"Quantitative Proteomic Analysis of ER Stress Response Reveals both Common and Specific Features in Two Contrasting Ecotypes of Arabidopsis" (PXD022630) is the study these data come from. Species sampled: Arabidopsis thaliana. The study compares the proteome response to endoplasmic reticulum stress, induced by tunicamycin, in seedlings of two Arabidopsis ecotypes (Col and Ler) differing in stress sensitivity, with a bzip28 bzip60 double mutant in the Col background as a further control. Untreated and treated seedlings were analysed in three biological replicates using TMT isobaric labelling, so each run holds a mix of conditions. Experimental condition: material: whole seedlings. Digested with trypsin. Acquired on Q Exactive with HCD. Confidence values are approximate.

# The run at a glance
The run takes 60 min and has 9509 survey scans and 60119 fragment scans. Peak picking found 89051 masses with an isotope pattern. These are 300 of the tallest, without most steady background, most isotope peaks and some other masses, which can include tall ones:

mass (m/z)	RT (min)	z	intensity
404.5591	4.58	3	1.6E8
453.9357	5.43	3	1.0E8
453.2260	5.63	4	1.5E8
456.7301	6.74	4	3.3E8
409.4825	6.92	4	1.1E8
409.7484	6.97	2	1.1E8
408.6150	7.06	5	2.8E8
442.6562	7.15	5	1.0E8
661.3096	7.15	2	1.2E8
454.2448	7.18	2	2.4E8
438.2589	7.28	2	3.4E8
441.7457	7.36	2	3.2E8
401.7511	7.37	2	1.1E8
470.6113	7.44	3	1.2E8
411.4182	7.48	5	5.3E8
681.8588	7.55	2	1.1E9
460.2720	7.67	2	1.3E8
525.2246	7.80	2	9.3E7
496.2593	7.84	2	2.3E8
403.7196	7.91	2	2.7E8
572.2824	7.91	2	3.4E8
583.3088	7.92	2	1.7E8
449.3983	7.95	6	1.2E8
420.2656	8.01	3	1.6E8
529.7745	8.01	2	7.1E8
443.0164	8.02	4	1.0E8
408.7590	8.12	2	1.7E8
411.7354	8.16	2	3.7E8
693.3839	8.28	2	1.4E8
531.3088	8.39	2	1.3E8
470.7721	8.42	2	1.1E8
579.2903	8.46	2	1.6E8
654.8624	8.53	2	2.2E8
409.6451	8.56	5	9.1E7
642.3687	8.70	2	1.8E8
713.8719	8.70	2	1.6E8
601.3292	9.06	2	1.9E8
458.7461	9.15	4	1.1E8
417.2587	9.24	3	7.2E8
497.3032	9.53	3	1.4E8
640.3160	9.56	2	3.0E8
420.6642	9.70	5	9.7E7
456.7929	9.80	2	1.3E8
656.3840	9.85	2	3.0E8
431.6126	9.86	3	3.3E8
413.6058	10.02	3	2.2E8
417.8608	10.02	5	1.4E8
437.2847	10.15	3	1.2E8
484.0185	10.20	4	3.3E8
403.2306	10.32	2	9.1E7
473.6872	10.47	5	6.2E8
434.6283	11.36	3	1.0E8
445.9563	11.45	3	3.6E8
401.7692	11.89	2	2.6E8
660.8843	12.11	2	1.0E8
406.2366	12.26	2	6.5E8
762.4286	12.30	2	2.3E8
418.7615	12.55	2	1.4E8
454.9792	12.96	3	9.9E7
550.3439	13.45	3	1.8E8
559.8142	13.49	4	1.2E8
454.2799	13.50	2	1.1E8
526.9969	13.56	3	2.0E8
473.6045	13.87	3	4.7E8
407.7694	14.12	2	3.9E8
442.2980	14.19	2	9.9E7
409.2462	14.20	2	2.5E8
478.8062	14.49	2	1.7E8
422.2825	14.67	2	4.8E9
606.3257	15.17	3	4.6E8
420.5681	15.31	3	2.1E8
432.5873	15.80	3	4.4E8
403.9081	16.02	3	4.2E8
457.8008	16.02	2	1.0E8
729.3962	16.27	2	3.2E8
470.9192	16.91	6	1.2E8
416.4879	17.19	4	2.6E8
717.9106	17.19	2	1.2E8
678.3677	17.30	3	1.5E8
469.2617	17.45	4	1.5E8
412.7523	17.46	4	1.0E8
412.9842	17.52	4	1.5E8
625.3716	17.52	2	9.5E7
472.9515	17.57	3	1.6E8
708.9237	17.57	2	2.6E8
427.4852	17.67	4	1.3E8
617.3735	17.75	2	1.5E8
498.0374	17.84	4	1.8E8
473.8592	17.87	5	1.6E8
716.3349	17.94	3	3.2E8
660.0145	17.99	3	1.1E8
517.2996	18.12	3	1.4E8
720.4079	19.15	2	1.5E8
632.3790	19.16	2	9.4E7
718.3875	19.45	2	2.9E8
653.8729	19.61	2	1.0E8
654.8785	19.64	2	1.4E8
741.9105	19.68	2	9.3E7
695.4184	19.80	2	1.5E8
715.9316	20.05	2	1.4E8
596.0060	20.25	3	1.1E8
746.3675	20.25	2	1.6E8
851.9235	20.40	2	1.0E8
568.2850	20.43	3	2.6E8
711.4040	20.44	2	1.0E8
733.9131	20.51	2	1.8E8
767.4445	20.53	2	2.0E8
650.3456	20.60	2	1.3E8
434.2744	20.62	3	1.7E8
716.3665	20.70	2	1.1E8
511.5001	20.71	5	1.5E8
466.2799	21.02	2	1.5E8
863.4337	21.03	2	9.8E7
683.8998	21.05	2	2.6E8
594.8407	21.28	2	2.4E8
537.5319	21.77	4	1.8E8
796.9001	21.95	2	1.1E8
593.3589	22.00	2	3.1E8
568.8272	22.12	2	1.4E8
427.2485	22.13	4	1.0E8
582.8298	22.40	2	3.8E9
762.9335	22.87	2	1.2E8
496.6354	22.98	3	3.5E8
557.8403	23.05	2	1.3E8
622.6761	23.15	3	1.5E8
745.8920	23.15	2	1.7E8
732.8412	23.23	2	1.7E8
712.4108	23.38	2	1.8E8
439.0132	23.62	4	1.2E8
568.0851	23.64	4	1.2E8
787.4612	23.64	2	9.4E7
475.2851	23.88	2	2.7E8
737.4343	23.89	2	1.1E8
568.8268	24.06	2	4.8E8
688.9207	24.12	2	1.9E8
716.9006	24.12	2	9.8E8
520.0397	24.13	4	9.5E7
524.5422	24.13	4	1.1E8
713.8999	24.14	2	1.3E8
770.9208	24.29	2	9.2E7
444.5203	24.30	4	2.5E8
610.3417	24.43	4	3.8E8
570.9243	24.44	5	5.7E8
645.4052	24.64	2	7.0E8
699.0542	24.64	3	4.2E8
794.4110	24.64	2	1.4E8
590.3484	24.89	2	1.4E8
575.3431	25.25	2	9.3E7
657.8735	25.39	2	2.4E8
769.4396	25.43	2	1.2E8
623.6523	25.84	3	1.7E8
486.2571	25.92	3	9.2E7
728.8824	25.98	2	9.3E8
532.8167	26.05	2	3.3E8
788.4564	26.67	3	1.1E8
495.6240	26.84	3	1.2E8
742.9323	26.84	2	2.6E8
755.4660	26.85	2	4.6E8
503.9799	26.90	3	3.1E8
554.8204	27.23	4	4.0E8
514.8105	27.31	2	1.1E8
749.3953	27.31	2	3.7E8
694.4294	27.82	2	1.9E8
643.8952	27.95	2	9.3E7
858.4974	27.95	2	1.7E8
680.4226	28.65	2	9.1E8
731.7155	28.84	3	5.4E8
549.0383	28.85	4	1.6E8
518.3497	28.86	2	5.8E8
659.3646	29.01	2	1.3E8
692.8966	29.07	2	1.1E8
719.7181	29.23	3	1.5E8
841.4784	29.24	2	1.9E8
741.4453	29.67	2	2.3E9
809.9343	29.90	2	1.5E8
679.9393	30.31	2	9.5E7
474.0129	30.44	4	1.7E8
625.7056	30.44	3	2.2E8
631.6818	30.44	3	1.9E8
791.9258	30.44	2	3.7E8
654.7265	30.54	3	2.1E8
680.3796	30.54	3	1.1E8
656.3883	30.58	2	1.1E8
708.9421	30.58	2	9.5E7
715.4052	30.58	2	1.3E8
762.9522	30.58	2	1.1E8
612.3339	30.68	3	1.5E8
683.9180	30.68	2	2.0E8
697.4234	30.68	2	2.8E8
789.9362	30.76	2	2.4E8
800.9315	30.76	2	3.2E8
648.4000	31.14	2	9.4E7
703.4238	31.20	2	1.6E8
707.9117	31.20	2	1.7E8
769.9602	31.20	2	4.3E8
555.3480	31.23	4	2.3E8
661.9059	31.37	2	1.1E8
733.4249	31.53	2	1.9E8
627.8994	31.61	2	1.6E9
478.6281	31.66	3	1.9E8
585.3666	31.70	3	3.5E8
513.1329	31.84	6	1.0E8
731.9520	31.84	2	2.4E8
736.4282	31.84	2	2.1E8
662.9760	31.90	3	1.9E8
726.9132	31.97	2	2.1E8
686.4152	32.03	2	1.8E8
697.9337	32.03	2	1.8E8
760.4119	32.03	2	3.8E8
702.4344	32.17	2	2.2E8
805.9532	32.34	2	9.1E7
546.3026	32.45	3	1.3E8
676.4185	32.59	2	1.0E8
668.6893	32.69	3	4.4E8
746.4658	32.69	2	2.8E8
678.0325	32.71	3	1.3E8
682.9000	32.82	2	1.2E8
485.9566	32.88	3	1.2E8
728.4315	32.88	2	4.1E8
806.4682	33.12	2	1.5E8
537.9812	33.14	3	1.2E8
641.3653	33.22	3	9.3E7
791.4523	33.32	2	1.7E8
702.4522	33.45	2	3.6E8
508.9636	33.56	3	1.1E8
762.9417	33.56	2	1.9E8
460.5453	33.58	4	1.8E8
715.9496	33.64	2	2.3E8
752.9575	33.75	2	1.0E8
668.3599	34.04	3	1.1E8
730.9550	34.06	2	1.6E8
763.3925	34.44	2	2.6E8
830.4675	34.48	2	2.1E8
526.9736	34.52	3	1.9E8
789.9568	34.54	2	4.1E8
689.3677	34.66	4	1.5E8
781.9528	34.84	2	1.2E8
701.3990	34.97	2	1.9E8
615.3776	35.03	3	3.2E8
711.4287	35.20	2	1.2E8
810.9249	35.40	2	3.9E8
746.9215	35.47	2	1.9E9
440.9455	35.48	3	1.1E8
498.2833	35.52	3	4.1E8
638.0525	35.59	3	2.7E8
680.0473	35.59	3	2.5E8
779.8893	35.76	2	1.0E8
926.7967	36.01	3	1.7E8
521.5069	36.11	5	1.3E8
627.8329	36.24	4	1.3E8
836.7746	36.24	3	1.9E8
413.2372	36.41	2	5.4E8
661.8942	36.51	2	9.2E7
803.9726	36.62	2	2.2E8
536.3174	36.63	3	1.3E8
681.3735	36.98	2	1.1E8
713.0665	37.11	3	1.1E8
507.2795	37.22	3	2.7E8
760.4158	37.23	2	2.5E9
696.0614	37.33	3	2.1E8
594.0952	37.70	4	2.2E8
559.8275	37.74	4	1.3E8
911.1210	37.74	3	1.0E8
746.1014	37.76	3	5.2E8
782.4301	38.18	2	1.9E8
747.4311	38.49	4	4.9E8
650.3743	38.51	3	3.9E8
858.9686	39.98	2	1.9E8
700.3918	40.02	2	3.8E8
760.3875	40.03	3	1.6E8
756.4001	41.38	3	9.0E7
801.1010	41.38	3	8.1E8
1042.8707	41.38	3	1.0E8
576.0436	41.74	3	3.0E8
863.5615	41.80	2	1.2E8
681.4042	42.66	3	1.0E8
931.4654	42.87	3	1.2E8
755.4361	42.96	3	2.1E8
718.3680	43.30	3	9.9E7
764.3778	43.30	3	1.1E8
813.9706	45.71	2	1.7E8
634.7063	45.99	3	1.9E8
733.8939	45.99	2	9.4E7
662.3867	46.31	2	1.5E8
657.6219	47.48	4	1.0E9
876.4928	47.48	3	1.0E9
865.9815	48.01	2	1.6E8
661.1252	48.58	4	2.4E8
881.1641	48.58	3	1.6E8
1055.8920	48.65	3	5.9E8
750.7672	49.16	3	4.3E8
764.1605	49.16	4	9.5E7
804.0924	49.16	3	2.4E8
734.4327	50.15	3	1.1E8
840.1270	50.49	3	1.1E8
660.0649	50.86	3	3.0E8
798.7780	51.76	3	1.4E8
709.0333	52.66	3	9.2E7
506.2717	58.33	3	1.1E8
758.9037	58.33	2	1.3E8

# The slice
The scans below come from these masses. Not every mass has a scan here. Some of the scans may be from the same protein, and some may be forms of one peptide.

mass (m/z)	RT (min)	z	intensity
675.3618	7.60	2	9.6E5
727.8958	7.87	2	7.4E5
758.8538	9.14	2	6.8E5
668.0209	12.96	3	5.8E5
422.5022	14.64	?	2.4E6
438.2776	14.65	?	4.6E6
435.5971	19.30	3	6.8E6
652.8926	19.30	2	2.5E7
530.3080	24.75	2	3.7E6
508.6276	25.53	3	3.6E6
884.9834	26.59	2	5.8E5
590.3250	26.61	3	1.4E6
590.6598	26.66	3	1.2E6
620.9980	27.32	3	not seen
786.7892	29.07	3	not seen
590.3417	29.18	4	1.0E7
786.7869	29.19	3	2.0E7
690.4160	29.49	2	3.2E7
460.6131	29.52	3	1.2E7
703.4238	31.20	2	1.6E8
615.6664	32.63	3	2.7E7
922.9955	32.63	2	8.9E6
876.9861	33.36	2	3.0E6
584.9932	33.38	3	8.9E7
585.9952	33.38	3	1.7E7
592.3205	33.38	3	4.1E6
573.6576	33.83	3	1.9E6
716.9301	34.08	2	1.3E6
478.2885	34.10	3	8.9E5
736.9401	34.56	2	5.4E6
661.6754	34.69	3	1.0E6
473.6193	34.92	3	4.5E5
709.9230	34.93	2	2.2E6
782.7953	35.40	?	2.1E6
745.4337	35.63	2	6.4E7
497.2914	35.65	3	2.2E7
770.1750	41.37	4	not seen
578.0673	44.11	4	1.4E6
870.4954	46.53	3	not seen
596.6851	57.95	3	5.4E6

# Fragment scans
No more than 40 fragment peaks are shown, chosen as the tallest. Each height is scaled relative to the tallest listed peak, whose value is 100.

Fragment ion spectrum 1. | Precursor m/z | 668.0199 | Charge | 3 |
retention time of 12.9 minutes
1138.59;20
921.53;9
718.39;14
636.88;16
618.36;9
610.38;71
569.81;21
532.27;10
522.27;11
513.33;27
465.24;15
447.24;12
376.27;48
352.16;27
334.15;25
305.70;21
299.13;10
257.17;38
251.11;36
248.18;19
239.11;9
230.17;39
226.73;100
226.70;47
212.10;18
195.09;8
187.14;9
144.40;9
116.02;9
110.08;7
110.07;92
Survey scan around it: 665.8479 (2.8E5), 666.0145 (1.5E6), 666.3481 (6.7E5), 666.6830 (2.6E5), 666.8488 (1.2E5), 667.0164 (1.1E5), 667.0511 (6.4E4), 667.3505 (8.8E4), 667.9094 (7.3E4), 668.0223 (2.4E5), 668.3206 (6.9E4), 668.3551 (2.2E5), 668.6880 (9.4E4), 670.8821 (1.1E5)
Peptide matches:
* [Acetyl]-AHTLGLTQPNSTEPHK[TMT6plex] (confidence 0.99)
Protein: Leucine aminopeptidase 1 (LAP1, P30184)
Annotation: 110.07 imm(H), 212.10 int PN, 230.17 tag ion, 239.11 int HT, 251.11 b2, 257.17 y2(2+), 299.13 int PNS, 305.70 y3(2+), 334.15 b3-H2O, 352.16 b3, 376.27 y1, 447.24 b4-H2O, 465.24 b4, 513.33 y2, 522.27 b5, 569.81 y8(2+), 610.38 y3, 718.39 b7-H2O, 1138.59 y8

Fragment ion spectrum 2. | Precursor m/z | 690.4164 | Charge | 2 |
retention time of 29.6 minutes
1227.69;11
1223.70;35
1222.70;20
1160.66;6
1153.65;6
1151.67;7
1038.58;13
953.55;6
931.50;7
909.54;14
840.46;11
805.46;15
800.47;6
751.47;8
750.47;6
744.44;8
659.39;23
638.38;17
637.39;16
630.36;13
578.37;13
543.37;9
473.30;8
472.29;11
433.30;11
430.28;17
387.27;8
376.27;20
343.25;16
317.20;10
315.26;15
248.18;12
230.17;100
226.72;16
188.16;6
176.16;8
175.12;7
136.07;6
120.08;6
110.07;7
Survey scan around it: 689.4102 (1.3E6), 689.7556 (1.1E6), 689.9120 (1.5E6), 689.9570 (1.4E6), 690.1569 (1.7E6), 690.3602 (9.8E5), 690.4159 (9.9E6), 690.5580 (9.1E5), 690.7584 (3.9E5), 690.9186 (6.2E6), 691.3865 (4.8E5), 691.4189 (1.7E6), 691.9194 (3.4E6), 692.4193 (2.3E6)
Peptide matches:
* [TMT6plex]-LEGTIGFGK[TMT6plex] (confidence 0.99)
Protein: hypothetical protein (AT9943_LOCUS9383, A0A7G2EKA0)
Annotation: 120.08 imm(F), 230.17 tag ion, 315.26 a1, 343.25 b1, 376.27 y1, 433.30 y2, 472.29 b2, 473.30 b2 13C, 630.36 b4, 637.39 y4, 750.47 y5, 800.47 b6

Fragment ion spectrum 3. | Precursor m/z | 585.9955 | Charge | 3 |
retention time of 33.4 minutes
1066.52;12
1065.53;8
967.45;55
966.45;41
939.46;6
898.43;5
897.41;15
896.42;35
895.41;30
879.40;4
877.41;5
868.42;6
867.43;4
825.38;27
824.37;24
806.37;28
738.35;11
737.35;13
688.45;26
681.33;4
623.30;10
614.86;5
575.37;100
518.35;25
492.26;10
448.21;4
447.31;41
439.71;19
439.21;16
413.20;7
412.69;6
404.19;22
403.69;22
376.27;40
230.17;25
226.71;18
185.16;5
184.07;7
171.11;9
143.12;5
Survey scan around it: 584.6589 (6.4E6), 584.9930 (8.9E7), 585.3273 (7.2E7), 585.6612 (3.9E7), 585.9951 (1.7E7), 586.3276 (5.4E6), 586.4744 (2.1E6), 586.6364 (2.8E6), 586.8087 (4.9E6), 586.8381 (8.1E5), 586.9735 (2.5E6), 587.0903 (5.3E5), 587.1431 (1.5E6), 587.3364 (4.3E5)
Peptide matches:
* [TMT6plex]-FDMGGSAAVLGAAK[TMT6plex] via the M+3 peak (confidence 0.99)
Protein: Leucine aminopeptidase 1 (LAP1, P30184) (or a close relative)
Annotation: 143.12 int AV-CO, 171.11 int AV, 230.17 tag ion, 376.27 y1, 447.31 y2, 492.26 b2, 518.35 y3, 575.37 y4, 623.30 b3, 688.45 y5, 737.35 b5, 738.35 b5 13C, 806.37 b6-H2O, 824.37 b6, 825.38 b6 13C, 867.43 a7, 868.42 a7 13C, 877.41 b7-H2O, 895.41 b7, 896.42 b7 13C, 897.41 b7 13C2, 966.45 b8, 967.45 b8 13C, 1065.53 b9, 1066.52 b9 13C

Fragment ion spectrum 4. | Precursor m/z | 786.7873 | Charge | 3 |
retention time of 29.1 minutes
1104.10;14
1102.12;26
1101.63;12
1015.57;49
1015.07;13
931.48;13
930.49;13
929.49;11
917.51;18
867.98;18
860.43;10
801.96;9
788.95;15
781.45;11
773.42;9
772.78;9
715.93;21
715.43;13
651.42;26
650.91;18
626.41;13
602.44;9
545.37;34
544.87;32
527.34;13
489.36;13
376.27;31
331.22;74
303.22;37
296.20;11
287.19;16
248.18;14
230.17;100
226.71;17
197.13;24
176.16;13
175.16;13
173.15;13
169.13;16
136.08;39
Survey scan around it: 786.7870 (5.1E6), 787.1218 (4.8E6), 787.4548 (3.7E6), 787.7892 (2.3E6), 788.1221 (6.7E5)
Peptide matches:
* [TMT6plex]-TPVVMGDEPDK[TMT6plex]EILK[TMT6plex] (confidence 0.99)
Protein: T-complex protein 1 subunit zeta 1 (CCT6A, Q9M888)
Annotation: 230.17 tag ion, 296.20 int PVV, 303.22 a1, 331.22 b1, 376.27 y1, 489.36 y2, 527.34 b3, 544.87 y5(2+), 545.37 y5(2+) 13C, 602.44 y3, 626.41 b4, 650.91 y7(2+), 651.42 y7(2+) 13C, 715.43 y8(2+), 715.93 y8(2+) 13C, 929.49 b7, 930.49 b7 13C, 931.48 b7 13C2

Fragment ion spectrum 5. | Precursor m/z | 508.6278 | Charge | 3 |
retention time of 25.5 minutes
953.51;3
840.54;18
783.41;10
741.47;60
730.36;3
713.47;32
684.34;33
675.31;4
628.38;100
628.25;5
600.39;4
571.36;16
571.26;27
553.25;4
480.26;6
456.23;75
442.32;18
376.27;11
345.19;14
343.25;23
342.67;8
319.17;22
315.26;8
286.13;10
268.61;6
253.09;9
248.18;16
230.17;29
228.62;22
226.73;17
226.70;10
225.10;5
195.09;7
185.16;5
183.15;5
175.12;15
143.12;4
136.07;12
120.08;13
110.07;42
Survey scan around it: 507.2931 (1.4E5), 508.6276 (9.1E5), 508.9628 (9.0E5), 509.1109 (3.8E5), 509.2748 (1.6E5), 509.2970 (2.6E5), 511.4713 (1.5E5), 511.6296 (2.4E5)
Peptide matches:
* [TMT6plex]-LVEGLVLDHGSR (confidence 0.50)
* [TMT6plex]-LVEGIVLDHGSR (confidence 0.50)
The I/L forms fit the peaks equally well.
Protein: T-complex protein 1 subunit zeta 1 (CCT6A, Q9M888) (or a close relative)
Annotation, assuming the first: 110.07 imm(H), 175.12 y1, 195.09 int HG, 225.10 int DH-CO, 228.62 y4(2+), 230.17 tag ion, 253.09 int DH, 286.13 y5(2+), 315.26 a1, 319.17 y3, 342.67 y6(2+), 343.25 b1, 442.32 b2, 456.23 y4, 553.25 y5-H2O, 571.26 y5, 571.36 b3, 600.39 a4, 628.38 b4, 684.34 y6, 713.47 a5, 741.47 b5, 783.41 y7, 840.54 b6, 953.51 y9

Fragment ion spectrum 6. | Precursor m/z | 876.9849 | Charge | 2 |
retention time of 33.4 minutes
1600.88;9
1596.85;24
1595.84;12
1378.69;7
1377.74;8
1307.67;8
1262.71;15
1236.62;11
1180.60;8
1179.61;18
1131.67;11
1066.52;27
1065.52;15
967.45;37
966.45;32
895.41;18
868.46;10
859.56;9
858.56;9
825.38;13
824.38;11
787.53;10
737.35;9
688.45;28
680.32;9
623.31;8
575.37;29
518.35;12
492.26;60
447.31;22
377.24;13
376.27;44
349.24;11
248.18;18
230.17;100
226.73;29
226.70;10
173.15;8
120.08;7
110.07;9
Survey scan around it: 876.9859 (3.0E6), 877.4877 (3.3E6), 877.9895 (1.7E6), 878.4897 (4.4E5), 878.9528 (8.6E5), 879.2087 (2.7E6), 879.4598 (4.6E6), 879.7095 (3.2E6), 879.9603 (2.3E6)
Peptide matches:
* [TMT6plex]-FDMGGSAAVLGAAK[TMT6plex] (confidence 0.99)
Protein: Leucine aminopeptidase 1 (LAP1, P30184) (or a close relative)
Annotation: 120.08 imm(F), 230.17 tag ion, 349.24 a1, 376.27 y1, 377.24 b1, 447.31 y2, 492.26 b2, 518.35 y3, 575.37 y4, 623.31 b3, 680.32 b4, 688.45 y5, 737.35 b5, 787.53 y6, 824.38 b6, 858.56 y7, 859.56 y7 13C, 868.46 parent-NH3(2+), 895.41 b7, 966.45 b8, 967.45 b8 13C, 1065.52 b9

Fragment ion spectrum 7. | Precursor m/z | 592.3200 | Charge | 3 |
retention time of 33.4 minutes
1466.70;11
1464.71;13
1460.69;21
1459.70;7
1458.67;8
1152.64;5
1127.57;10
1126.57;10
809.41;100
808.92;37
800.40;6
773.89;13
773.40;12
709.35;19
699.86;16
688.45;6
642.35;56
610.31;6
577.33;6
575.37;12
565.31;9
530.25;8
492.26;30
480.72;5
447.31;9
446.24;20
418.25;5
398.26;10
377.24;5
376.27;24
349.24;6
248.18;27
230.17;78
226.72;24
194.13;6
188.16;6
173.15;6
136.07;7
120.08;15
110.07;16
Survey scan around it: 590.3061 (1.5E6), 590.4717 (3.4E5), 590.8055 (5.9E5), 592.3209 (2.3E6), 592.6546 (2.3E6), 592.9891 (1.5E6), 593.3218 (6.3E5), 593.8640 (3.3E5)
Peptide matches: unassigned

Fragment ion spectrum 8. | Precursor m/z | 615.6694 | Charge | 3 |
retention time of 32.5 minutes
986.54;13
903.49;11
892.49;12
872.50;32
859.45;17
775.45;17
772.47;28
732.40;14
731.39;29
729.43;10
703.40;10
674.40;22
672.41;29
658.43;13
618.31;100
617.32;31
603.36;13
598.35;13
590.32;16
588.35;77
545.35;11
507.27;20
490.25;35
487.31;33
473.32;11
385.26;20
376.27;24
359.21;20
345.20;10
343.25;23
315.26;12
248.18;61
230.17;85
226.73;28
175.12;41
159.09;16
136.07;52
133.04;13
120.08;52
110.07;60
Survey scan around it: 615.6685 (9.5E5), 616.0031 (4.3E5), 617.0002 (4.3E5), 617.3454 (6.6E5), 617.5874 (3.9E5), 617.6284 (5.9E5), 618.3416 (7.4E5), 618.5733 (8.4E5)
Peptide matches:
* [TMT6plex]-EMQIQNPTAIMIAR (confidence 0.99)
Protein: T-complex protein 1 subunit zeta 1 (CCT6A, Q9M888) (or a close relative)
Annotation: 175.12 y1, 230.17 tag ion, 359.21 b1, 490.25 b2, 590.32 a3, 603.36 y5, 618.31 b3, 674.40 y6, 703.40 a4, 731.39 b4, 732.40 b4 13C, 775.45 y7, 859.45 b5, 872.50 y8, 986.54 y9

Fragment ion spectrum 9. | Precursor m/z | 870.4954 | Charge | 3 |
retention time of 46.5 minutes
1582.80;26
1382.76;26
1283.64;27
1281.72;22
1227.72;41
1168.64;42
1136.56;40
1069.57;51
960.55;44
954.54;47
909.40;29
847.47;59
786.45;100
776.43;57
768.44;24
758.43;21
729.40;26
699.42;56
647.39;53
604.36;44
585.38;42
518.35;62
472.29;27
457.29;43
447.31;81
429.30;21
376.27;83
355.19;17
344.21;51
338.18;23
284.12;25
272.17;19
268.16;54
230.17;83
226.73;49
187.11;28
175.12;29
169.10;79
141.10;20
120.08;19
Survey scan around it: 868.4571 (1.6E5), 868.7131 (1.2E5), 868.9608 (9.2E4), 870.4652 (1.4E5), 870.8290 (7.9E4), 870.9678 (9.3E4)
Peptide matches:
* [TMT6plex]-ELINSPAN[Deamidated]VLTPAVLAEEAAK[TMT6plex] (confidence 0.99)
Protein: Leucine aminopeptidase 1 (LAP1, P30184)
Annotation: 141.10 int PA-CO, 169.10 int PA, 230.17 tag ion, 268.16 int PAV, 284.12 int PAN[Deamidated], 376.27 y1, 429.30 y2-H2O, 447.31 y2, 472.29 b2, 518.35 y3, 585.38 b3, 647.39 y4, 699.42 b4, 758.43 y5-H2O, 768.44 b5-H2O, 776.43 y5, 786.45 b5, 847.47 y6, 954.54 b7, 960.55 y7, 1069.57 b8, 1168.64 b9, 1227.72 y10, 1281.72 b10, 1382.76 b11

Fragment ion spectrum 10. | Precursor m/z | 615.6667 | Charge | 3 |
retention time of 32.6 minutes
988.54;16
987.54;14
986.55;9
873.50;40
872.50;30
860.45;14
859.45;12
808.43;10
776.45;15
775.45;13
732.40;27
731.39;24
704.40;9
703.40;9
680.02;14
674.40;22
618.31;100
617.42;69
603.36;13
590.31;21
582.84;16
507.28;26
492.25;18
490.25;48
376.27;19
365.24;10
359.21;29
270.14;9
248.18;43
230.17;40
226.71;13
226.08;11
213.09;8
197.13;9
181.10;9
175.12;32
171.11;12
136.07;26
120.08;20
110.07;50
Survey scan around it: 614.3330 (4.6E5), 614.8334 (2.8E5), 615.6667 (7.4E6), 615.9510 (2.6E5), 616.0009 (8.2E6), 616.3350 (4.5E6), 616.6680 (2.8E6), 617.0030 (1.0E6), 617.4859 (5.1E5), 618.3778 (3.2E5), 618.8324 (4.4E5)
The same precursor as scan 8 and at about the same time. Recurring here: that scan's b4, b5, y1, y5, y6, y7, y8 and y9.
Peptide matches:
* [TMT6plex]-EMQIQNPTAIMIAR (confidence 0.99)
Protein: T-complex protein 1 subunit zeta 1 (CCT6A, Q9M888) (or a close relative)
Annotation: 175.12 y1, 230.17 tag ion, 270.14 int PTA, 359.21 b1, 490.25 b2, 590.31 a3, 603.36 y5, 618.31 b3, 674.40 y6, 703.40 a4, 731.39 b4, 775.45 y7, 859.45 b5, 872.50 y8, 986.55 y9

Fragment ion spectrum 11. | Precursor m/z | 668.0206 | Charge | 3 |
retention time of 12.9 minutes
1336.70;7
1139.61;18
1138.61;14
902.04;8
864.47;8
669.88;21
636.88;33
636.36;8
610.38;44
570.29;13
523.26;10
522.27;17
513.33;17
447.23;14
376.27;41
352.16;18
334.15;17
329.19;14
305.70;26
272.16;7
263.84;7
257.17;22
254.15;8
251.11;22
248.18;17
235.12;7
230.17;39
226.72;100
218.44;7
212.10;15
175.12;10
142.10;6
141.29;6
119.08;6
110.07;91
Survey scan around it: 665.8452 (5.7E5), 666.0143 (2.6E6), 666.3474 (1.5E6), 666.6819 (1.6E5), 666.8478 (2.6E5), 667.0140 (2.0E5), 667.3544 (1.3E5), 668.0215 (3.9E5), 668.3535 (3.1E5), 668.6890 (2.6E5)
The same precursor as scan 1 and at about the same time. Recurring here: scan 1's b3, b5, y1, y2, y2(2+), y3, y3(2+) and y8.
Peptide matches:
* [Acetyl]-AHTLGLTQPNSTEPHK[TMT6plex] (confidence 0.90)
Protein: Leucine aminopeptidase 1 (LAP1, P30184)
Annotation: 110.07 imm(H), 212.10 int PN, 230.17 tag ion, 235.12 int PH, 251.11 b2, 254.15 int TLG-H2O, 257.17 y2(2+), 272.16 int TLG, 305.70 y3(2+), 334.15 b3-H2O, 352.16 b3, 376.27 y1, 447.23 b4-H2O, 513.33 y2, 522.27 b5, 523.26 b5 13C, 610.38 y3, 1138.61 y8, 1139.61 y8 13C

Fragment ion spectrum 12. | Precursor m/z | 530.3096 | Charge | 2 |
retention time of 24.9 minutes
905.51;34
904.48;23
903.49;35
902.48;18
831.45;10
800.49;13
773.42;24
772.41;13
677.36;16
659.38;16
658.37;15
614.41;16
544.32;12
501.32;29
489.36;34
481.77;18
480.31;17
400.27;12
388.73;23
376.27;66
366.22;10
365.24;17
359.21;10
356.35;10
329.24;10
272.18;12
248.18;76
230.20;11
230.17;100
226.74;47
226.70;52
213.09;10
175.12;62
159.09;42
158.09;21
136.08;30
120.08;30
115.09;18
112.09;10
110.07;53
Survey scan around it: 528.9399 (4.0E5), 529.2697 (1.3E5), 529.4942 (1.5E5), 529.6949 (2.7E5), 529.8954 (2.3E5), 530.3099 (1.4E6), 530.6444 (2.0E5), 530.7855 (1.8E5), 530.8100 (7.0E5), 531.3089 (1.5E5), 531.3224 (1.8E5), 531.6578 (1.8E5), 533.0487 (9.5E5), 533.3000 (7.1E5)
Peptide matches: none found

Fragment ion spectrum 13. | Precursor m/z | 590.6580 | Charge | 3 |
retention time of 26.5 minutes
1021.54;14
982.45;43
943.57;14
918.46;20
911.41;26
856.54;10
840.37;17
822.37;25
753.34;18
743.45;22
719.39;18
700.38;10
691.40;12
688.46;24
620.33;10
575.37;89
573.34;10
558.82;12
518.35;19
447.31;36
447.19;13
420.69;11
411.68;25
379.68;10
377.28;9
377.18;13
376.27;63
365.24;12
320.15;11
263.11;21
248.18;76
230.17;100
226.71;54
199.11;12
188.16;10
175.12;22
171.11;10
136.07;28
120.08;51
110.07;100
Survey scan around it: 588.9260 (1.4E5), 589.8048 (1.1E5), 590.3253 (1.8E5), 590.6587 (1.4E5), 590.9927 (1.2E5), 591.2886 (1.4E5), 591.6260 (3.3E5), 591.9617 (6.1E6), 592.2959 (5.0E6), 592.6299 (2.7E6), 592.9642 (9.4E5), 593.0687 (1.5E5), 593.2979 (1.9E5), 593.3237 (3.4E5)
Peptide matches:
* [TMT6plex]-FDM[Oxidation]GGSAAVLGAAK[TMT6plex] via the M+1 peak (confidence 0.99)
Protein: Leucine aminopeptidase 1 (LAP1, P30184) (or a close relative)
Annotation: 120.08 imm(F), 230.17 tag ion, 376.27 y1, 377.28 y1 13C, 447.31 y2, 518.35 y3, 575.37 y4, 688.46 y5, 753.34 b5, 840.37 b6, 911.41 b7, 918.46 b8-CH4SO, 982.45 b8

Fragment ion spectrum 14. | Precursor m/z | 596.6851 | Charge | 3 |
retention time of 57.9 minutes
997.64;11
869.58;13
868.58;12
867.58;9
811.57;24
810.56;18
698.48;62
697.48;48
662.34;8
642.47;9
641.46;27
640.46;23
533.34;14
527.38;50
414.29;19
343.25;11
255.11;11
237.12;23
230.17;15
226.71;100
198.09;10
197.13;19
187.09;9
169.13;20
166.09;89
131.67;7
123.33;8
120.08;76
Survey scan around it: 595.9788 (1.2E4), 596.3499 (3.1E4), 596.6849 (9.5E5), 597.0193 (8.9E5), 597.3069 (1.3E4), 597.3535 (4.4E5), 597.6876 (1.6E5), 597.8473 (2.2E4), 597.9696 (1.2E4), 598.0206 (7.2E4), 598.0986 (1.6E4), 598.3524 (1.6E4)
Peptide matches:
* [TMT6plex]-IALIGLGQSVSSPVAF (confidence 0.99)
Protein: Leucine aminopeptidase 1 (LAP1, P30184)
Annotation: 120.08 imm(F), 166.09 y1, 169.13 int PV-CO, 197.13 int PV, 230.17 tag ion, 237.12 y2, 343.25 b1, 414.29 b2, 527.38 b3, 640.46 b4, 697.48 b5, 810.56 b6, 867.58 b7

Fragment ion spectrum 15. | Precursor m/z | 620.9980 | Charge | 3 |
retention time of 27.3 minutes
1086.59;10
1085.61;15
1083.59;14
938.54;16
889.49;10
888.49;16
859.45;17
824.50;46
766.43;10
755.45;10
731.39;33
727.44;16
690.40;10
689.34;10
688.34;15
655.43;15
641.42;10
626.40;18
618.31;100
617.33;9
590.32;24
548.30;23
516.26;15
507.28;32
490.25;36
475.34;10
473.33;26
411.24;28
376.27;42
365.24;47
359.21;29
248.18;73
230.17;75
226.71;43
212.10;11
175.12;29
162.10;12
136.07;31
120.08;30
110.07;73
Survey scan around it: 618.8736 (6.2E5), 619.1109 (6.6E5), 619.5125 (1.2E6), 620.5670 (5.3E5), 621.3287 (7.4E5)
Compared with scan 8, this peptide measures about 15.99 Da heavier. Recurring here: scan 8's b1, b2, b3, b4, b5 and y1. Moved by the same mass: that scan's y6 to 690.40, y8 to 888.49.
Peptide matches:
* [TMT6plex]-EMQIQNPTAIM[Oxidation]IAR (confidence 0.99)
Protein: T-complex protein 1 subunit zeta 1 (CCT6A, Q9M888) (or a close relative)
Annotation: 175.12 y1, 230.17 tag ion, 359.21 b1, 490.25 b2, 590.32 a3, 618.31 b3, 626.40 y6-CH4SO, 690.40 y6, 727.44 y7-CH4SO, 731.39 b4, 824.50 y8-CH4SO, 859.45 b5, 888.49 y8, 889.49 y8 13C, 938.54 y9-CH4SO

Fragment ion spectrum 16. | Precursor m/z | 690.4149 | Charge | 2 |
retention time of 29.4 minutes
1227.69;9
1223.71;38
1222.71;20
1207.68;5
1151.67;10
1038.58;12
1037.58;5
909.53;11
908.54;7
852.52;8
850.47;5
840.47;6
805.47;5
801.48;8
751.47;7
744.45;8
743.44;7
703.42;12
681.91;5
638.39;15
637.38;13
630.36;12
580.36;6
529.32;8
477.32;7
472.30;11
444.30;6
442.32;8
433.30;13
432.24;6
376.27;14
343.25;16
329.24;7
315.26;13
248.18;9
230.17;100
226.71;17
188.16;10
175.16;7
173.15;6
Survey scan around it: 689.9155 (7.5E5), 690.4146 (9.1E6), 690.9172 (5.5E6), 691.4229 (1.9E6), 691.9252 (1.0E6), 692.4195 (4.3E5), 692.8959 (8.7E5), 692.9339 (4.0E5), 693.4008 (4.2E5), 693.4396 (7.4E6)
Same precursor as scan 2 and at about the same time. Shared peaks include that scan's b1, b2, b4, y1, y2 and y4.
Peptide matches:
* [TMT6plex]-LEGTIGFGK[TMT6plex] (confidence 0.99)
Protein: hypothetical protein (AT9943_LOCUS9383, A0A7G2EKA0)
Annotation: 230.17 tag ion, 315.26 a1, 343.25 b1, 376.27 y1, 433.30 y2, 444.30 a2, 472.30 b2, 529.32 b3, 580.36 y3, 630.36 b4, 637.38 y4, 681.91 parent-NH3(2+), 743.44 b5, 908.54 y7, 1037.58 y8

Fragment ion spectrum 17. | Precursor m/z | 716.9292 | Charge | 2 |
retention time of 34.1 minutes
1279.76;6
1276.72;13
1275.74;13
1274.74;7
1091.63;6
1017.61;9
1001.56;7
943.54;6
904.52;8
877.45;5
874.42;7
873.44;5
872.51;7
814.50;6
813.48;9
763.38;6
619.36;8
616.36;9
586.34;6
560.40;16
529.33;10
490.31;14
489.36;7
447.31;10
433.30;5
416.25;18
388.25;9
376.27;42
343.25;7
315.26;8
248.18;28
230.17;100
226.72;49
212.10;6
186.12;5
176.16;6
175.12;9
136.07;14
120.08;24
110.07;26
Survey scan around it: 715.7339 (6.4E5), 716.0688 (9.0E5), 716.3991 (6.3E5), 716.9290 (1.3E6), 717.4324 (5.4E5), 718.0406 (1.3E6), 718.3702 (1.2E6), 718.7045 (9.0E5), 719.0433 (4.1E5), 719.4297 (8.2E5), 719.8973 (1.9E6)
Peptide matches:
* [TMT6plex]-WLSVVENK[TMT6plex] (confidence 0.99)
Protein: Leucine-rich repeat (LRR) family protein (At5g22320, A0A5S9Y680)
Annotation: 230.17 tag ion, 376.27 y1, 388.25 a1, 416.25 b1, 490.31 y2, 529.33 b2, 616.36 b3, 619.36 y3, 814.50 b5, 904.52 y6, 943.54 b6, 1017.61 y7

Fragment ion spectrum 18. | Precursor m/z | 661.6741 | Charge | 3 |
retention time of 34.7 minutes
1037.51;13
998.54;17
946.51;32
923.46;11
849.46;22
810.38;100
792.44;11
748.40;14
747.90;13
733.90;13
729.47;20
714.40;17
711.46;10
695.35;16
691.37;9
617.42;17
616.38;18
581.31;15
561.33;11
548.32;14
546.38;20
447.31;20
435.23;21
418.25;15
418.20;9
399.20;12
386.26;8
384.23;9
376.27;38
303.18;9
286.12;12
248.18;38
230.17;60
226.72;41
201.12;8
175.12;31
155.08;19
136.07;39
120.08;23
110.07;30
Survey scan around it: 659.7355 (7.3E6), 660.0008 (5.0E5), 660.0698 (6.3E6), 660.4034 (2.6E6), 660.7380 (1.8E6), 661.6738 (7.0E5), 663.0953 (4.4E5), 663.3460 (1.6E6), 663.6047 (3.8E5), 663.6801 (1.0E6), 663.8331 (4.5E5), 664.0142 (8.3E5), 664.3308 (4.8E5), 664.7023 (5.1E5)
Peptide matches:
* [TMT6plex]-STYNDINPGMIIPYR (confidence 0.99)
Protein: hypothetical protein (AT9943_LOCUS9383, A0A7G2EKA0)
Annotation: 136.07 imm(Y), 155.08 int PG, 175.12 y1, 230.17 tag ion, 286.12 int PGM, 399.20 int PGMI, 418.25 b2, 435.23 y3, 548.32 y4, 581.31 b3, 695.35 b4, 792.44 y6, 810.38 b5, 849.46 y7, 923.46 b6, 946.51 y8, 1037.51 b7

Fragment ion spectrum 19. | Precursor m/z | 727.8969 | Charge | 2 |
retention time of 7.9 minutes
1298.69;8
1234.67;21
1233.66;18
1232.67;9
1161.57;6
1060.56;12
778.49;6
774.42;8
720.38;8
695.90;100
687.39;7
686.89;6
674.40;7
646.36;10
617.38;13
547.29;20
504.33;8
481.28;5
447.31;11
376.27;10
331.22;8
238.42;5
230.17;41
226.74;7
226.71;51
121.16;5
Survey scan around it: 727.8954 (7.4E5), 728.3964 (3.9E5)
Peptide matches:
* [TMT6plex]-TSEVQSM[Oxidation]AK[TMT6plex] (confidence 0.99)
Protein: hypothetical protein (AT9943_LOCUS14412, A0A7G2EYW1)
Annotation: 230.17 tag ion, 331.22 b1, 376.27 y1, 447.31 y2, 547.29 b3, 617.38 y4-CH4SO, 646.36 b4, 695.90 parent-CH4SO(2+), 774.42 b5

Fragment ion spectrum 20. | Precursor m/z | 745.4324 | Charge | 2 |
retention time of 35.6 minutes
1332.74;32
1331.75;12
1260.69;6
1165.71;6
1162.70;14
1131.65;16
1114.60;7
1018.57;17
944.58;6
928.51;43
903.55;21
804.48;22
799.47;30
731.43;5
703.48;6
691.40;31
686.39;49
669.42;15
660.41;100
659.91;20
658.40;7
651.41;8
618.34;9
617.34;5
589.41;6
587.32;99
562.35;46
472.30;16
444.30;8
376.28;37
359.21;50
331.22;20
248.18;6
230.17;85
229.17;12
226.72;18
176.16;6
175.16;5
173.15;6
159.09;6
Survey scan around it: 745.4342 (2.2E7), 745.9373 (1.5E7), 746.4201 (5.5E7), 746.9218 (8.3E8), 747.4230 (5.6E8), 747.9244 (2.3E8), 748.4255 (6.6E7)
Peptide matches:
* [TMT6plex]-EIDVIEWK[TMT6plex] (confidence 0.99)
Protein: Leucine aminopeptidase 1 (LAP1, P30184)
Annotation: 159.09 imm(W), 230.17 tag ion, 331.22 a1, 359.21 b1, 376.28 y1, 444.30 a2, 472.30 b2, 562.35 y2, 587.32 b3, 658.40 a4, 686.39 b4, 691.40 y3, 799.47 b5, 804.48 y4, 903.55 y5, 928.51 b6, 1018.57 y6, 1114.60 b7, 1131.65 y7

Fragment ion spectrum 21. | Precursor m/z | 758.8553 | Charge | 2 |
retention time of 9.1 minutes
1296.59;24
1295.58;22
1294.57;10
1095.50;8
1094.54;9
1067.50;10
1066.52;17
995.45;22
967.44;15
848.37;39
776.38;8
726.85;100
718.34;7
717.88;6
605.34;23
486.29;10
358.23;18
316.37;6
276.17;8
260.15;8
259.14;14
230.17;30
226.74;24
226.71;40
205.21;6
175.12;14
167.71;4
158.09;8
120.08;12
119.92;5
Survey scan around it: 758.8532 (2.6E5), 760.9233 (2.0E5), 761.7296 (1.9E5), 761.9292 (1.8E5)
Peptide matches:
* [TMT6plex]-QQC[Carbamidomethyl]SDFVM[Oxidation]TR (confidence 0.99)
Protein: Vacuolar-sorting protein BRO1 (BRO1, F4HXZ1)
Annotation: 120.08 imm(F), 158.09 y1-NH3, 175.12 y1, 230.17 tag ion, 259.14 y2-NH3, 276.17 y2, 358.23 b1, 486.29 b2, 605.34 y5-CH4SO, 726.85 parent-CH4SO(2+), 848.37 b5, 967.44 a6, 995.45 b6, 1066.52 a7, 1094.54 b7, 1095.50 y9-CH4SO

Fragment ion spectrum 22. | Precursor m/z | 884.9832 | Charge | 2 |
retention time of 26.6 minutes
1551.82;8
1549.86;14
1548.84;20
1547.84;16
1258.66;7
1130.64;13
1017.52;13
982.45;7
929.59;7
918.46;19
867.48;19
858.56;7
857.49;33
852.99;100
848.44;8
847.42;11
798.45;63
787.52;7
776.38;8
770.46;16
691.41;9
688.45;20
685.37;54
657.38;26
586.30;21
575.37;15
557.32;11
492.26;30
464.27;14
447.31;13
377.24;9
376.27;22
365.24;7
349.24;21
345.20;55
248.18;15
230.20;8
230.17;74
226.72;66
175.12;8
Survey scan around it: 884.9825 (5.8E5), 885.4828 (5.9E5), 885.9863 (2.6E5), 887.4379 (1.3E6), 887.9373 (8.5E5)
Against scan 6, the neutral mass is about 16.00 Da heavier. Shared peaks include scan 6's b1, b2, y1, y2, y4, y5, y6 and y7. Moved by the same mass: scan 6's b8 to 982.45.
Peptide matches:
* [TMT6plex]-FDM[Oxidation]GGSAAVLGAAK[TMT6plex] (confidence 0.99)
Protein: Leucine aminopeptidase 1 (LAP1, P30184) (or a close relative)
Annotation: 230.17 tag ion, 349.24 a1, 376.27 y1, 377.24 b1, 447.31 y2, 464.27 a2, 492.26 b2, 557.32 y11-NH3(2+), 575.37 y4, 688.45 y5, 776.38 b6-CH4SO, 787.52 y6, 847.42 b7-CH4SO, 852.99 parent-CH4SO(2+), 858.56 y7, 918.46 b8-CH4SO, 929.59 y8, 982.45 b8, 1017.52 b9-CH4SO, 1258.66 b12-CH4SO

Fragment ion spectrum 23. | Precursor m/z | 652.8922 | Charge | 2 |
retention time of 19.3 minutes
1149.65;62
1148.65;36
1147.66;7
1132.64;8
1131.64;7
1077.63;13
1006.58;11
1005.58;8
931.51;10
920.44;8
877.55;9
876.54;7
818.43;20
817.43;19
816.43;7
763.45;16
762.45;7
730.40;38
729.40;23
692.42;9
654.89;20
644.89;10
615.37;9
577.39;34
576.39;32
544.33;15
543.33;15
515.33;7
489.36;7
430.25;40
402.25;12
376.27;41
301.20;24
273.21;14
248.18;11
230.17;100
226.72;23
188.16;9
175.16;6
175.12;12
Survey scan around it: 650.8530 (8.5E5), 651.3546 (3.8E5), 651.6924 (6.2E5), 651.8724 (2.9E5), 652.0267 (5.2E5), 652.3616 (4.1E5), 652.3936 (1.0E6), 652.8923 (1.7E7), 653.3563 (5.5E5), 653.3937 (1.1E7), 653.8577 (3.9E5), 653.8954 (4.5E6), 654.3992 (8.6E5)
Peptide matches:
* [TMT6plex]-AEIADSIK[TMT6plex] (confidence 0.99)
Protein: hypothetical protein (AT9943_LOCUS9383, A0A7G2EKA0)
Annotation: 230.17 tag ion, 273.21 a1, 301.20 b1, 376.27 y1, 402.25 a2, 430.25 b2, 489.36 y2, 515.33 a3, 543.33 b3, 576.39 y3, 729.40 b5, 762.45 y5, 816.43 b6

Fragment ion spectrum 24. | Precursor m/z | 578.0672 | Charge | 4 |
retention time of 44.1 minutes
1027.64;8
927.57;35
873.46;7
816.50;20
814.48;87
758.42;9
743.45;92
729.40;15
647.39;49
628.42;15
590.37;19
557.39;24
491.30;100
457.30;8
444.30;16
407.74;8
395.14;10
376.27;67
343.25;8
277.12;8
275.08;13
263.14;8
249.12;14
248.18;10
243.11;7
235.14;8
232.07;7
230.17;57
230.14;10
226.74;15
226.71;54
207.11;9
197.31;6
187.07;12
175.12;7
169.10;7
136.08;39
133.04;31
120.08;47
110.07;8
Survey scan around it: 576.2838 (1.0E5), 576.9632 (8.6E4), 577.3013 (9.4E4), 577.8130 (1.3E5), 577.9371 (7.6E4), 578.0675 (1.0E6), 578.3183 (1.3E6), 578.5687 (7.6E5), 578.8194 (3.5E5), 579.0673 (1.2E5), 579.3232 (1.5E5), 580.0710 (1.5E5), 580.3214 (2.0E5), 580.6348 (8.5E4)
Peptide matches:
* [TMT6plex]-LTLADALVYAC[Carbamidomethyl]NQGVDK[TMT6plex] (confidence 0.99)
Protein: Leucine aminopeptidase 1 (LAP1, P30184) (or a close relative)
Annotation: 133.04 imm(C(cam)), 136.08 imm(Y), 187.07 int AD, 230.17 tag ion, 232.07 int AC[Carbamidomethyl], 235.14 int VY-CO, 243.11 int NQ, 263.14 int VY, 275.08 int C[Carbamidomethyl]N, 343.25 b1, 376.27 y1, 395.14 int YAC[Carbamidomethyl], 444.30 b2, 491.30 y2, 557.39 b3, 590.37 y3, 628.42 b4, 647.39 y4, 743.45 b5, 758.42 y5-NH3, 814.48 b6, 927.57 b7

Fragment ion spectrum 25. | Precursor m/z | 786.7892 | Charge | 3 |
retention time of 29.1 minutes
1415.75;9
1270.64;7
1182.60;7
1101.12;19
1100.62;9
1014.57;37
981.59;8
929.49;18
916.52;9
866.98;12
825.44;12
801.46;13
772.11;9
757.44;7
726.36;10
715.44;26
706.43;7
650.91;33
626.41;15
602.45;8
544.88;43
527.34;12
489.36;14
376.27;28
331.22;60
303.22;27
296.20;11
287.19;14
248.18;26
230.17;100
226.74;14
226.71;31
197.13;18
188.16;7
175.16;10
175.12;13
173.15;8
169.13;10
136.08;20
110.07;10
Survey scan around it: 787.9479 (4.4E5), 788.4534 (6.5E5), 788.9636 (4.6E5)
The same precursor as scan 4 and at about the same time. The peaks in common include scan 4's b4, b7, y1, y2, y3, y5(2+), y7(2+) and y8(2+).
Peptide matches:
* [TMT6plex]-TPVVMGDEPDK[TMT6plex]EILK[TMT6plex] (confidence 0.99)
Protein: T-complex protein 1 subunit zeta 1 (CCT6A, Q9M888)
Annotation: 169.13 int PV-CO, 197.13 int PV, 230.17 tag ion, 296.20 int PVV, 303.22 a1, 331.22 b1, 376.27 y1, 489.36 y2, 527.34 b3, 544.88 y5(2+), 602.45 y3, 626.41 b4, 650.91 y7(2+), 706.43 y8-H2O(2+), 715.44 y8(2+), 757.44 b5, 801.46 y10(2+), 866.98 y11(2+), 916.52 y12(2+), 929.49 b7, 1014.57 y14(2+), 1270.64 b10

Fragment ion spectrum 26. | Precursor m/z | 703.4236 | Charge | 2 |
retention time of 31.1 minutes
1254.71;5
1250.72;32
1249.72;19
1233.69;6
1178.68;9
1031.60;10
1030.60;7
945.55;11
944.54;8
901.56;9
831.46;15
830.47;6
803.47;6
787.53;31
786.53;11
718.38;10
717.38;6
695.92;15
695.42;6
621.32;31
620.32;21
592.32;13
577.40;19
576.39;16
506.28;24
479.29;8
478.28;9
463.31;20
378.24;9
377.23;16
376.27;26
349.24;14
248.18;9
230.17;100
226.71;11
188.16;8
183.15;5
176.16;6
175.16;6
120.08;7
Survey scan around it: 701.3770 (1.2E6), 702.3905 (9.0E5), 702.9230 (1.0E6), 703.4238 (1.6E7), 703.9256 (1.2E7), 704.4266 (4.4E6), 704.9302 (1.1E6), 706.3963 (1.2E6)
Peptide matches:
* [TMT6plex]-FENPILSK[TMT6plex] (confidence 0.99)
Protein: Leucine aminopeptidase 1 (LAP1, P30184)
Annotation: 120.08 imm(F), 230.17 tag ion, 349.24 a1, 376.27 y1, 377.23 b1, 378.24 b1 13C, 463.31 y2, 478.28 a2, 506.28 b2, 576.39 y3, 592.32 a3, 620.32 b3, 717.38 b4, 786.53 y5, 830.47 b5, 1030.60 b7

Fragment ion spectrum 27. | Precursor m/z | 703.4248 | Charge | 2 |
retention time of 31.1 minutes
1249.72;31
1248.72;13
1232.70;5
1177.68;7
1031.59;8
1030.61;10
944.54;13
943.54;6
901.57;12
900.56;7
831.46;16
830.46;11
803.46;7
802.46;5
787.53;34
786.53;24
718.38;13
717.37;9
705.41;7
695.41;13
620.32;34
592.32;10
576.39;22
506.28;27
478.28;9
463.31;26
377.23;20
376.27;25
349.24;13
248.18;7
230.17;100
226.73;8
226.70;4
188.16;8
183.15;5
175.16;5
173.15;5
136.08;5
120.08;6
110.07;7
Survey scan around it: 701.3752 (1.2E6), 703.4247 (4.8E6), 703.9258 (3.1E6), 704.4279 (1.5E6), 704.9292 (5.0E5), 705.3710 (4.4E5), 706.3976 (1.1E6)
Same precursor as scan 26 and at about the same time. Recurring here: scan 26's b2, b3, b4, b5, y1, y2, y3 and y5.
Peptide matches:
* [TMT6plex]-FENPILSK[TMT6plex] (confidence 0.99)
Protein: Leucine aminopeptidase 1 (LAP1, P30184)
Annotation: 120.08 imm(F), 230.17 tag ion, 349.24 a1, 376.27 y1, 463.31 y2, 478.28 a2, 506.28 b2, 576.39 y3, 592.32 a3, 620.32 b3, 717.37 b4, 786.53 y5, 802.46 a5, 830.46 b5, 900.56 y6, 943.54 b6

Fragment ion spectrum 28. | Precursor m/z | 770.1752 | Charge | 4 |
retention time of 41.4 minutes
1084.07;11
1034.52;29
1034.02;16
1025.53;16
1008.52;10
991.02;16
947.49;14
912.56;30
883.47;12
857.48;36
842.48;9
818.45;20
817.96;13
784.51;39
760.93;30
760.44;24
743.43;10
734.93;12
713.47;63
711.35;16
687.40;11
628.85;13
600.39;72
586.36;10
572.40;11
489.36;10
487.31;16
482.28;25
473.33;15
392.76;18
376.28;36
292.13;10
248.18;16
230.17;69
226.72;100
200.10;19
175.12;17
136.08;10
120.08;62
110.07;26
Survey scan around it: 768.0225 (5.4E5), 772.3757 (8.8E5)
Peptide matches:
* [TMT6plex]-LSGLLAQVSSEEDFTGK[TMT6plex]PGQSTVLR (confidence 0.90)
Protein: Leucine aminopeptidase 1 (LAP1, P30184)
Annotation: 120.08 imm(F), 175.12 y1, 200.10 int AQ, 230.17 tag ion, 487.31 b3, 572.40 a4, 600.39 b4, 713.47 b5, 760.44 y7, 784.51 b6, 817.96 y13(2+), 818.45 y13(2+) 13C, 857.48 y8, 883.47 y23(3+), 912.56 b7, 1025.53 y17-NH3(2+), 1034.02 y17(2+), 1034.52 y17(2+) 13C

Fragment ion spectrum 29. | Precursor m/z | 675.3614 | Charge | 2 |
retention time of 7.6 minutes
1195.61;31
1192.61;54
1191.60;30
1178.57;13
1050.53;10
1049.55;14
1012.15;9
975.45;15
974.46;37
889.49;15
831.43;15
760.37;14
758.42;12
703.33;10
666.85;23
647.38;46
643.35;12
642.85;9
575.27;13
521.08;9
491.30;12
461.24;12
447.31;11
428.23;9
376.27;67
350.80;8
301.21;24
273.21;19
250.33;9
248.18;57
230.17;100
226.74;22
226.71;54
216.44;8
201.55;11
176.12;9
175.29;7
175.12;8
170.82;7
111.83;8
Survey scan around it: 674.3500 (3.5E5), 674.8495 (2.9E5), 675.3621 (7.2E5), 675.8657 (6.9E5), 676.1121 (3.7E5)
Against scan 24, the neutral mass is about 959.53 Da lighter. Shared peaks include that scan's y1, y2 and y4.
Peptide matches:
* [TMT6plex]-AC[Carbamidomethyl]NQGVDK[TMT6plex] (confidence 0.99)
Protein: Leucine aminopeptidase 1 (LAP1, P30184) (or a close relative)
Annotation: 230.17 tag ion, 273.21 a1, 301.21 b1, 376.27 y1, 461.24 b2, 491.30 y2, 575.27 b3, 647.38 y4, 666.85 parent-NH3(2+), 703.33 b4, 758.42 y5-NH3, 760.37 b5, 889.49 y6, 974.46 b7, 975.45 b7 13C, 1049.55 y7

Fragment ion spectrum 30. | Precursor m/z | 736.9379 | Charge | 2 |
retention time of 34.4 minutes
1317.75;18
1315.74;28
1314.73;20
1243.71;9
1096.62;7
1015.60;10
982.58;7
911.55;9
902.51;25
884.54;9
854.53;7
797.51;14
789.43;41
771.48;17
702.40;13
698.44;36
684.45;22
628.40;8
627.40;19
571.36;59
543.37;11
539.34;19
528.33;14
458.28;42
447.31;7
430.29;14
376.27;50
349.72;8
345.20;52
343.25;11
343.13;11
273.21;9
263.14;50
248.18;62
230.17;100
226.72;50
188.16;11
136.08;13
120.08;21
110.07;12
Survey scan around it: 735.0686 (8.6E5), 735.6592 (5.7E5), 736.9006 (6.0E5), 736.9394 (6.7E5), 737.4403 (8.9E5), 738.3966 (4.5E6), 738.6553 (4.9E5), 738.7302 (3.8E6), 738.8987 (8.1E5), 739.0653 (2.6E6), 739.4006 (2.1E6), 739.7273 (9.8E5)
Peptide matches:
* [TMT6plex]-DLLISYYK[TMT6plex] (confidence 0.99)
Protein: Vacuolar-sorting protein BRO1 (BRO1, F4HXZ1)
Annotation: 136.08 imm(Y), 230.17 tag ion, 345.20 b1, 376.27 y1, 430.29 a2, 458.28 b2, 539.34 y2, 543.37 a3, 571.36 b3, 684.45 b4, 702.40 y3, 771.48 b5, 789.43 y4, 902.51 y5, 1015.60 y6

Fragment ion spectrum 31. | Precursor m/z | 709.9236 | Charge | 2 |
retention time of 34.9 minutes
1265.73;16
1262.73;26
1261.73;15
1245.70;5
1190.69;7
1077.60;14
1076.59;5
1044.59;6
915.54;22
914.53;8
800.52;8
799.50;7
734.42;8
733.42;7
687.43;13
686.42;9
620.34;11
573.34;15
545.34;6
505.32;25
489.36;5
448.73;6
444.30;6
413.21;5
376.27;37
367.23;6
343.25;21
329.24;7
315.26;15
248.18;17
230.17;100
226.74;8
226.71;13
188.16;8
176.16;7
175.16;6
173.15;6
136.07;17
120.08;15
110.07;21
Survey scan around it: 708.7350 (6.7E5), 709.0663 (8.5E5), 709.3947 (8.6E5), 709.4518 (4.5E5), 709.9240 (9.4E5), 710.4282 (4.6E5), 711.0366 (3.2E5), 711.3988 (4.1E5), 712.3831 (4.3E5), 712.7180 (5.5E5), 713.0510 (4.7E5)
Peptide matches:
* [TMT6plex]-LTELLDEK[TMT6plex] (confidence 0.99)
Protein: LUC7 related protein (UNE6, A0A1I9LRM4)
Annotation: 230.17 tag ion, 315.26 a1, 343.25 b1, 376.27 y1, 444.30 b2, 505.32 y2, 545.34 a3, 573.34 b3, 620.34 y3, 686.42 b4, 733.42 y4, 799.50 b5, 914.53 b6, 1076.59 y7

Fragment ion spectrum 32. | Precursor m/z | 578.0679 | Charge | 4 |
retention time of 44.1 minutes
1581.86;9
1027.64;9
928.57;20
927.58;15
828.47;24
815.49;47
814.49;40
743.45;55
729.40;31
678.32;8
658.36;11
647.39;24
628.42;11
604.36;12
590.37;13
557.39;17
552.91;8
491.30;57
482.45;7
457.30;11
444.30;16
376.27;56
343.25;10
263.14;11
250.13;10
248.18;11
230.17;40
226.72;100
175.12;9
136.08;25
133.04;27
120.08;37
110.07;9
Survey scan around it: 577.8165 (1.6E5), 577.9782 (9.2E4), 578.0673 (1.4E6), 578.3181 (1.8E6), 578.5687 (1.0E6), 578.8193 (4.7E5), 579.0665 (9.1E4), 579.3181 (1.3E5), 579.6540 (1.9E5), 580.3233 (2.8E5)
The same precursor as scan 24 and at about the same time. Recurring here: that scan's b4, b5, b6, b7, y1, y2, y3 and y4.
Peptide matches:
* [TMT6plex]-LTLADALVYAC[Carbamidomethyl]NQGVDK[TMT6plex] (confidence 0.99)
Protein: Leucine aminopeptidase 1 (LAP1, P30184) (or a close relative)
Annotation: 133.04 imm(C(cam)), 136.08 imm(Y), 230.17 tag ion, 263.14 int VY, 343.25 b1, 376.27 y1, 444.30 b2, 491.30 y2, 557.39 b3, 590.37 y3, 628.42 b4, 647.39 y4, 743.45 b5, 814.49 b6, 927.58 b7

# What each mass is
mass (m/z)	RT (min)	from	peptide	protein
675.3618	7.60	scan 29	[TMT6plex]-AC[Carbamidomethyl]NQGVDK[TMT6plex]	LAP1 (or a close relative)
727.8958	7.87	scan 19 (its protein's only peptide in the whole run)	[TMT6plex]-TSEVQSM[Oxidation]AK[TMT6plex]	hypothetical protein (A0A7G2EYW1) (rests on one peptide)
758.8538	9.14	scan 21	[TMT6plex]-QQC[Carbamidomethyl]SDFVM[Oxidation]TR	BRO1
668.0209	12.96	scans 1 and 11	[Acetyl]-AHTLGLTQPNSTEPHK[TMT6plex]	LAP1
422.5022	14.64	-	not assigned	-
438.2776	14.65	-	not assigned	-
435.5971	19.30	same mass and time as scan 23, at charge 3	[TMT6plex]-AEIADSIK[TMT6plex]	hypothetical protein (A0A7G2EKA0)
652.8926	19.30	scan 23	[TMT6plex]-AEIADSIK[TMT6plex]	hypothetical protein (A0A7G2EKA0)
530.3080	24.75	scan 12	not assigned	-
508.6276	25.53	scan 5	[TMT6plex]-LVEGLVLDHGSR (I or L uncertain)	CCT6A (or a close relative)
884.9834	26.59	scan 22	[TMT6plex]-FDM[Oxidation]GGSAAVLGAAK[TMT6plex]	LAP1 (or a close relative)
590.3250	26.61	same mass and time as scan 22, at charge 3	[TMT6plex]-FDM[Oxidation]GGSAAVLGAAK[TMT6plex]	LAP1 (or a close relative)
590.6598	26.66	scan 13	[TMT6plex]-FDM[Oxidation]GGSAAVLGAAK[TMT6plex] via the M+1 peak	LAP1 (or a close relative)
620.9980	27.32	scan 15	[TMT6plex]-EMQIQNPTAIM[Oxidation]IAR	CCT6A (or a close relative)
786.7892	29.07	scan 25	[TMT6plex]-TPVVMGDEPDK[TMT6plex]EILK[TMT6plex]	CCT6A
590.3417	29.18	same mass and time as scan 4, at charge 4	[TMT6plex]-TPVVMGDEPDK[TMT6plex]EILK[TMT6plex]	CCT6A
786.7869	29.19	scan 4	[TMT6plex]-TPVVMGDEPDK[TMT6plex]EILK[TMT6plex]	CCT6A
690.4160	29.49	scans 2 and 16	[TMT6plex]-LEGTIGFGK[TMT6plex]	hypothetical protein (A0A7G2EKA0)
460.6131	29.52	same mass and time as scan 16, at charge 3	[TMT6plex]-LEGTIGFGK[TMT6plex]	hypothetical protein (A0A7G2EKA0)
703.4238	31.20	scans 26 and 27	[TMT6plex]-FENPILSK[TMT6plex]	LAP1
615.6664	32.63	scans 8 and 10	[TMT6plex]-EMQIQNPTAIMIAR	CCT6A (or a close relative)
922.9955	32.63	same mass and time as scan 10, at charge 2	[TMT6plex]-EMQIQNPTAIMIAR	CCT6A (or a close relative)
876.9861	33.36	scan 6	[TMT6plex]-FDMGGSAAVLGAAK[TMT6plex]	LAP1 (or a close relative)
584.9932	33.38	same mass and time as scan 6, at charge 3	[TMT6plex]-FDMGGSAAVLGAAK[TMT6plex]	LAP1 (or a close relative)
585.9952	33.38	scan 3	[TMT6plex]-FDMGGSAAVLGAAK[TMT6plex] via the M+3 peak	LAP1 (or a close relative)
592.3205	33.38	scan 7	not assigned	-
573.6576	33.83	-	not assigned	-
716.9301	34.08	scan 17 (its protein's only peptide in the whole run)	[TMT6plex]-WLSVVENK[TMT6plex]	Leucine-rich repeat (LRR) family protein (A0A5S9Y680) (rests on one peptide)
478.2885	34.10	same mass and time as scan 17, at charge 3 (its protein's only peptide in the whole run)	[TMT6plex]-WLSVVENK[TMT6plex]	Leucine-rich repeat (LRR) family protein (A0A5S9Y680) (rests on one peptide)
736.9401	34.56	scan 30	[TMT6plex]-DLLISYYK[TMT6plex]	BRO1
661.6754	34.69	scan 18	[TMT6plex]-STYNDINPGMIIPYR	hypothetical protein (A0A7G2EKA0)
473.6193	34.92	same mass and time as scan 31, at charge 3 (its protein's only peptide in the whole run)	[TMT6plex]-LTELLDEK[TMT6plex]	UNE6 (rests on one peptide)
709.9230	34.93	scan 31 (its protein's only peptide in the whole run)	[TMT6plex]-LTELLDEK[TMT6plex]	UNE6 (rests on one peptide)
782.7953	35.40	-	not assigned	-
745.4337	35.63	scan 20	[TMT6plex]-EIDVIEWK[TMT6plex]	LAP1
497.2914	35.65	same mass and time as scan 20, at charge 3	[TMT6plex]-EIDVIEWK[TMT6plex]	LAP1
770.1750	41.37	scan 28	[TMT6plex]-LSGLLAQVSSEEDFTGK[TMT6plex]PGQSTVLR	LAP1
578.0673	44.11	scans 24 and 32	[TMT6plex]-LTLADALVYAC[Carbamidomethyl]NQGVDK[TMT6plex]	LAP1 (or a close relative)
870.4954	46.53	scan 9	[TMT6plex]-ELINSPAN[Deamidated]VLTPAVLAEEAAK[TMT6plex]	LAP1
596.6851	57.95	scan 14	[TMT6plex]-IALIGLGQSVSSPVAF	LAP1

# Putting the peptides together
- Scans 1, 3, 6, 9, 11, 13, 14, 20, 22, 24, 26, 27, 28, 29 and 32: 9 peptides of Leucine aminopeptidase 1 (LAP1, P30184). These scans cover residues 2-17, 24-31, 52-59, 64-88, 97-112, 207-227, 312-325 and 378-394 of its 520 residues. 3 of the peptides could also come from a close relative.
- Scans 2, 16, 18 and 23: 3 peptides of hypothetical protein (AT9943_LOCUS9383, A0A7G2EKA0). These scans cover residues 57-65, 147-161 and 244-251 of its 335 residues.
- Scans 4, 5, 8, 10, 15 and 25: 3 peptides of T-complex protein 1 subunit zeta 1 (CCT6A, Q9M888). These scans cover residues 65-78, 138-152 and 209-220 of its 535 residues. 2 of the peptides could also come from a close relative.
- Scans 21 and 30: 2 peptides of Vacuolar-sorting protein BRO1 (BRO1, F4HXZ1). These scans cover residues 70-77 and 698-707 of its 846 residues.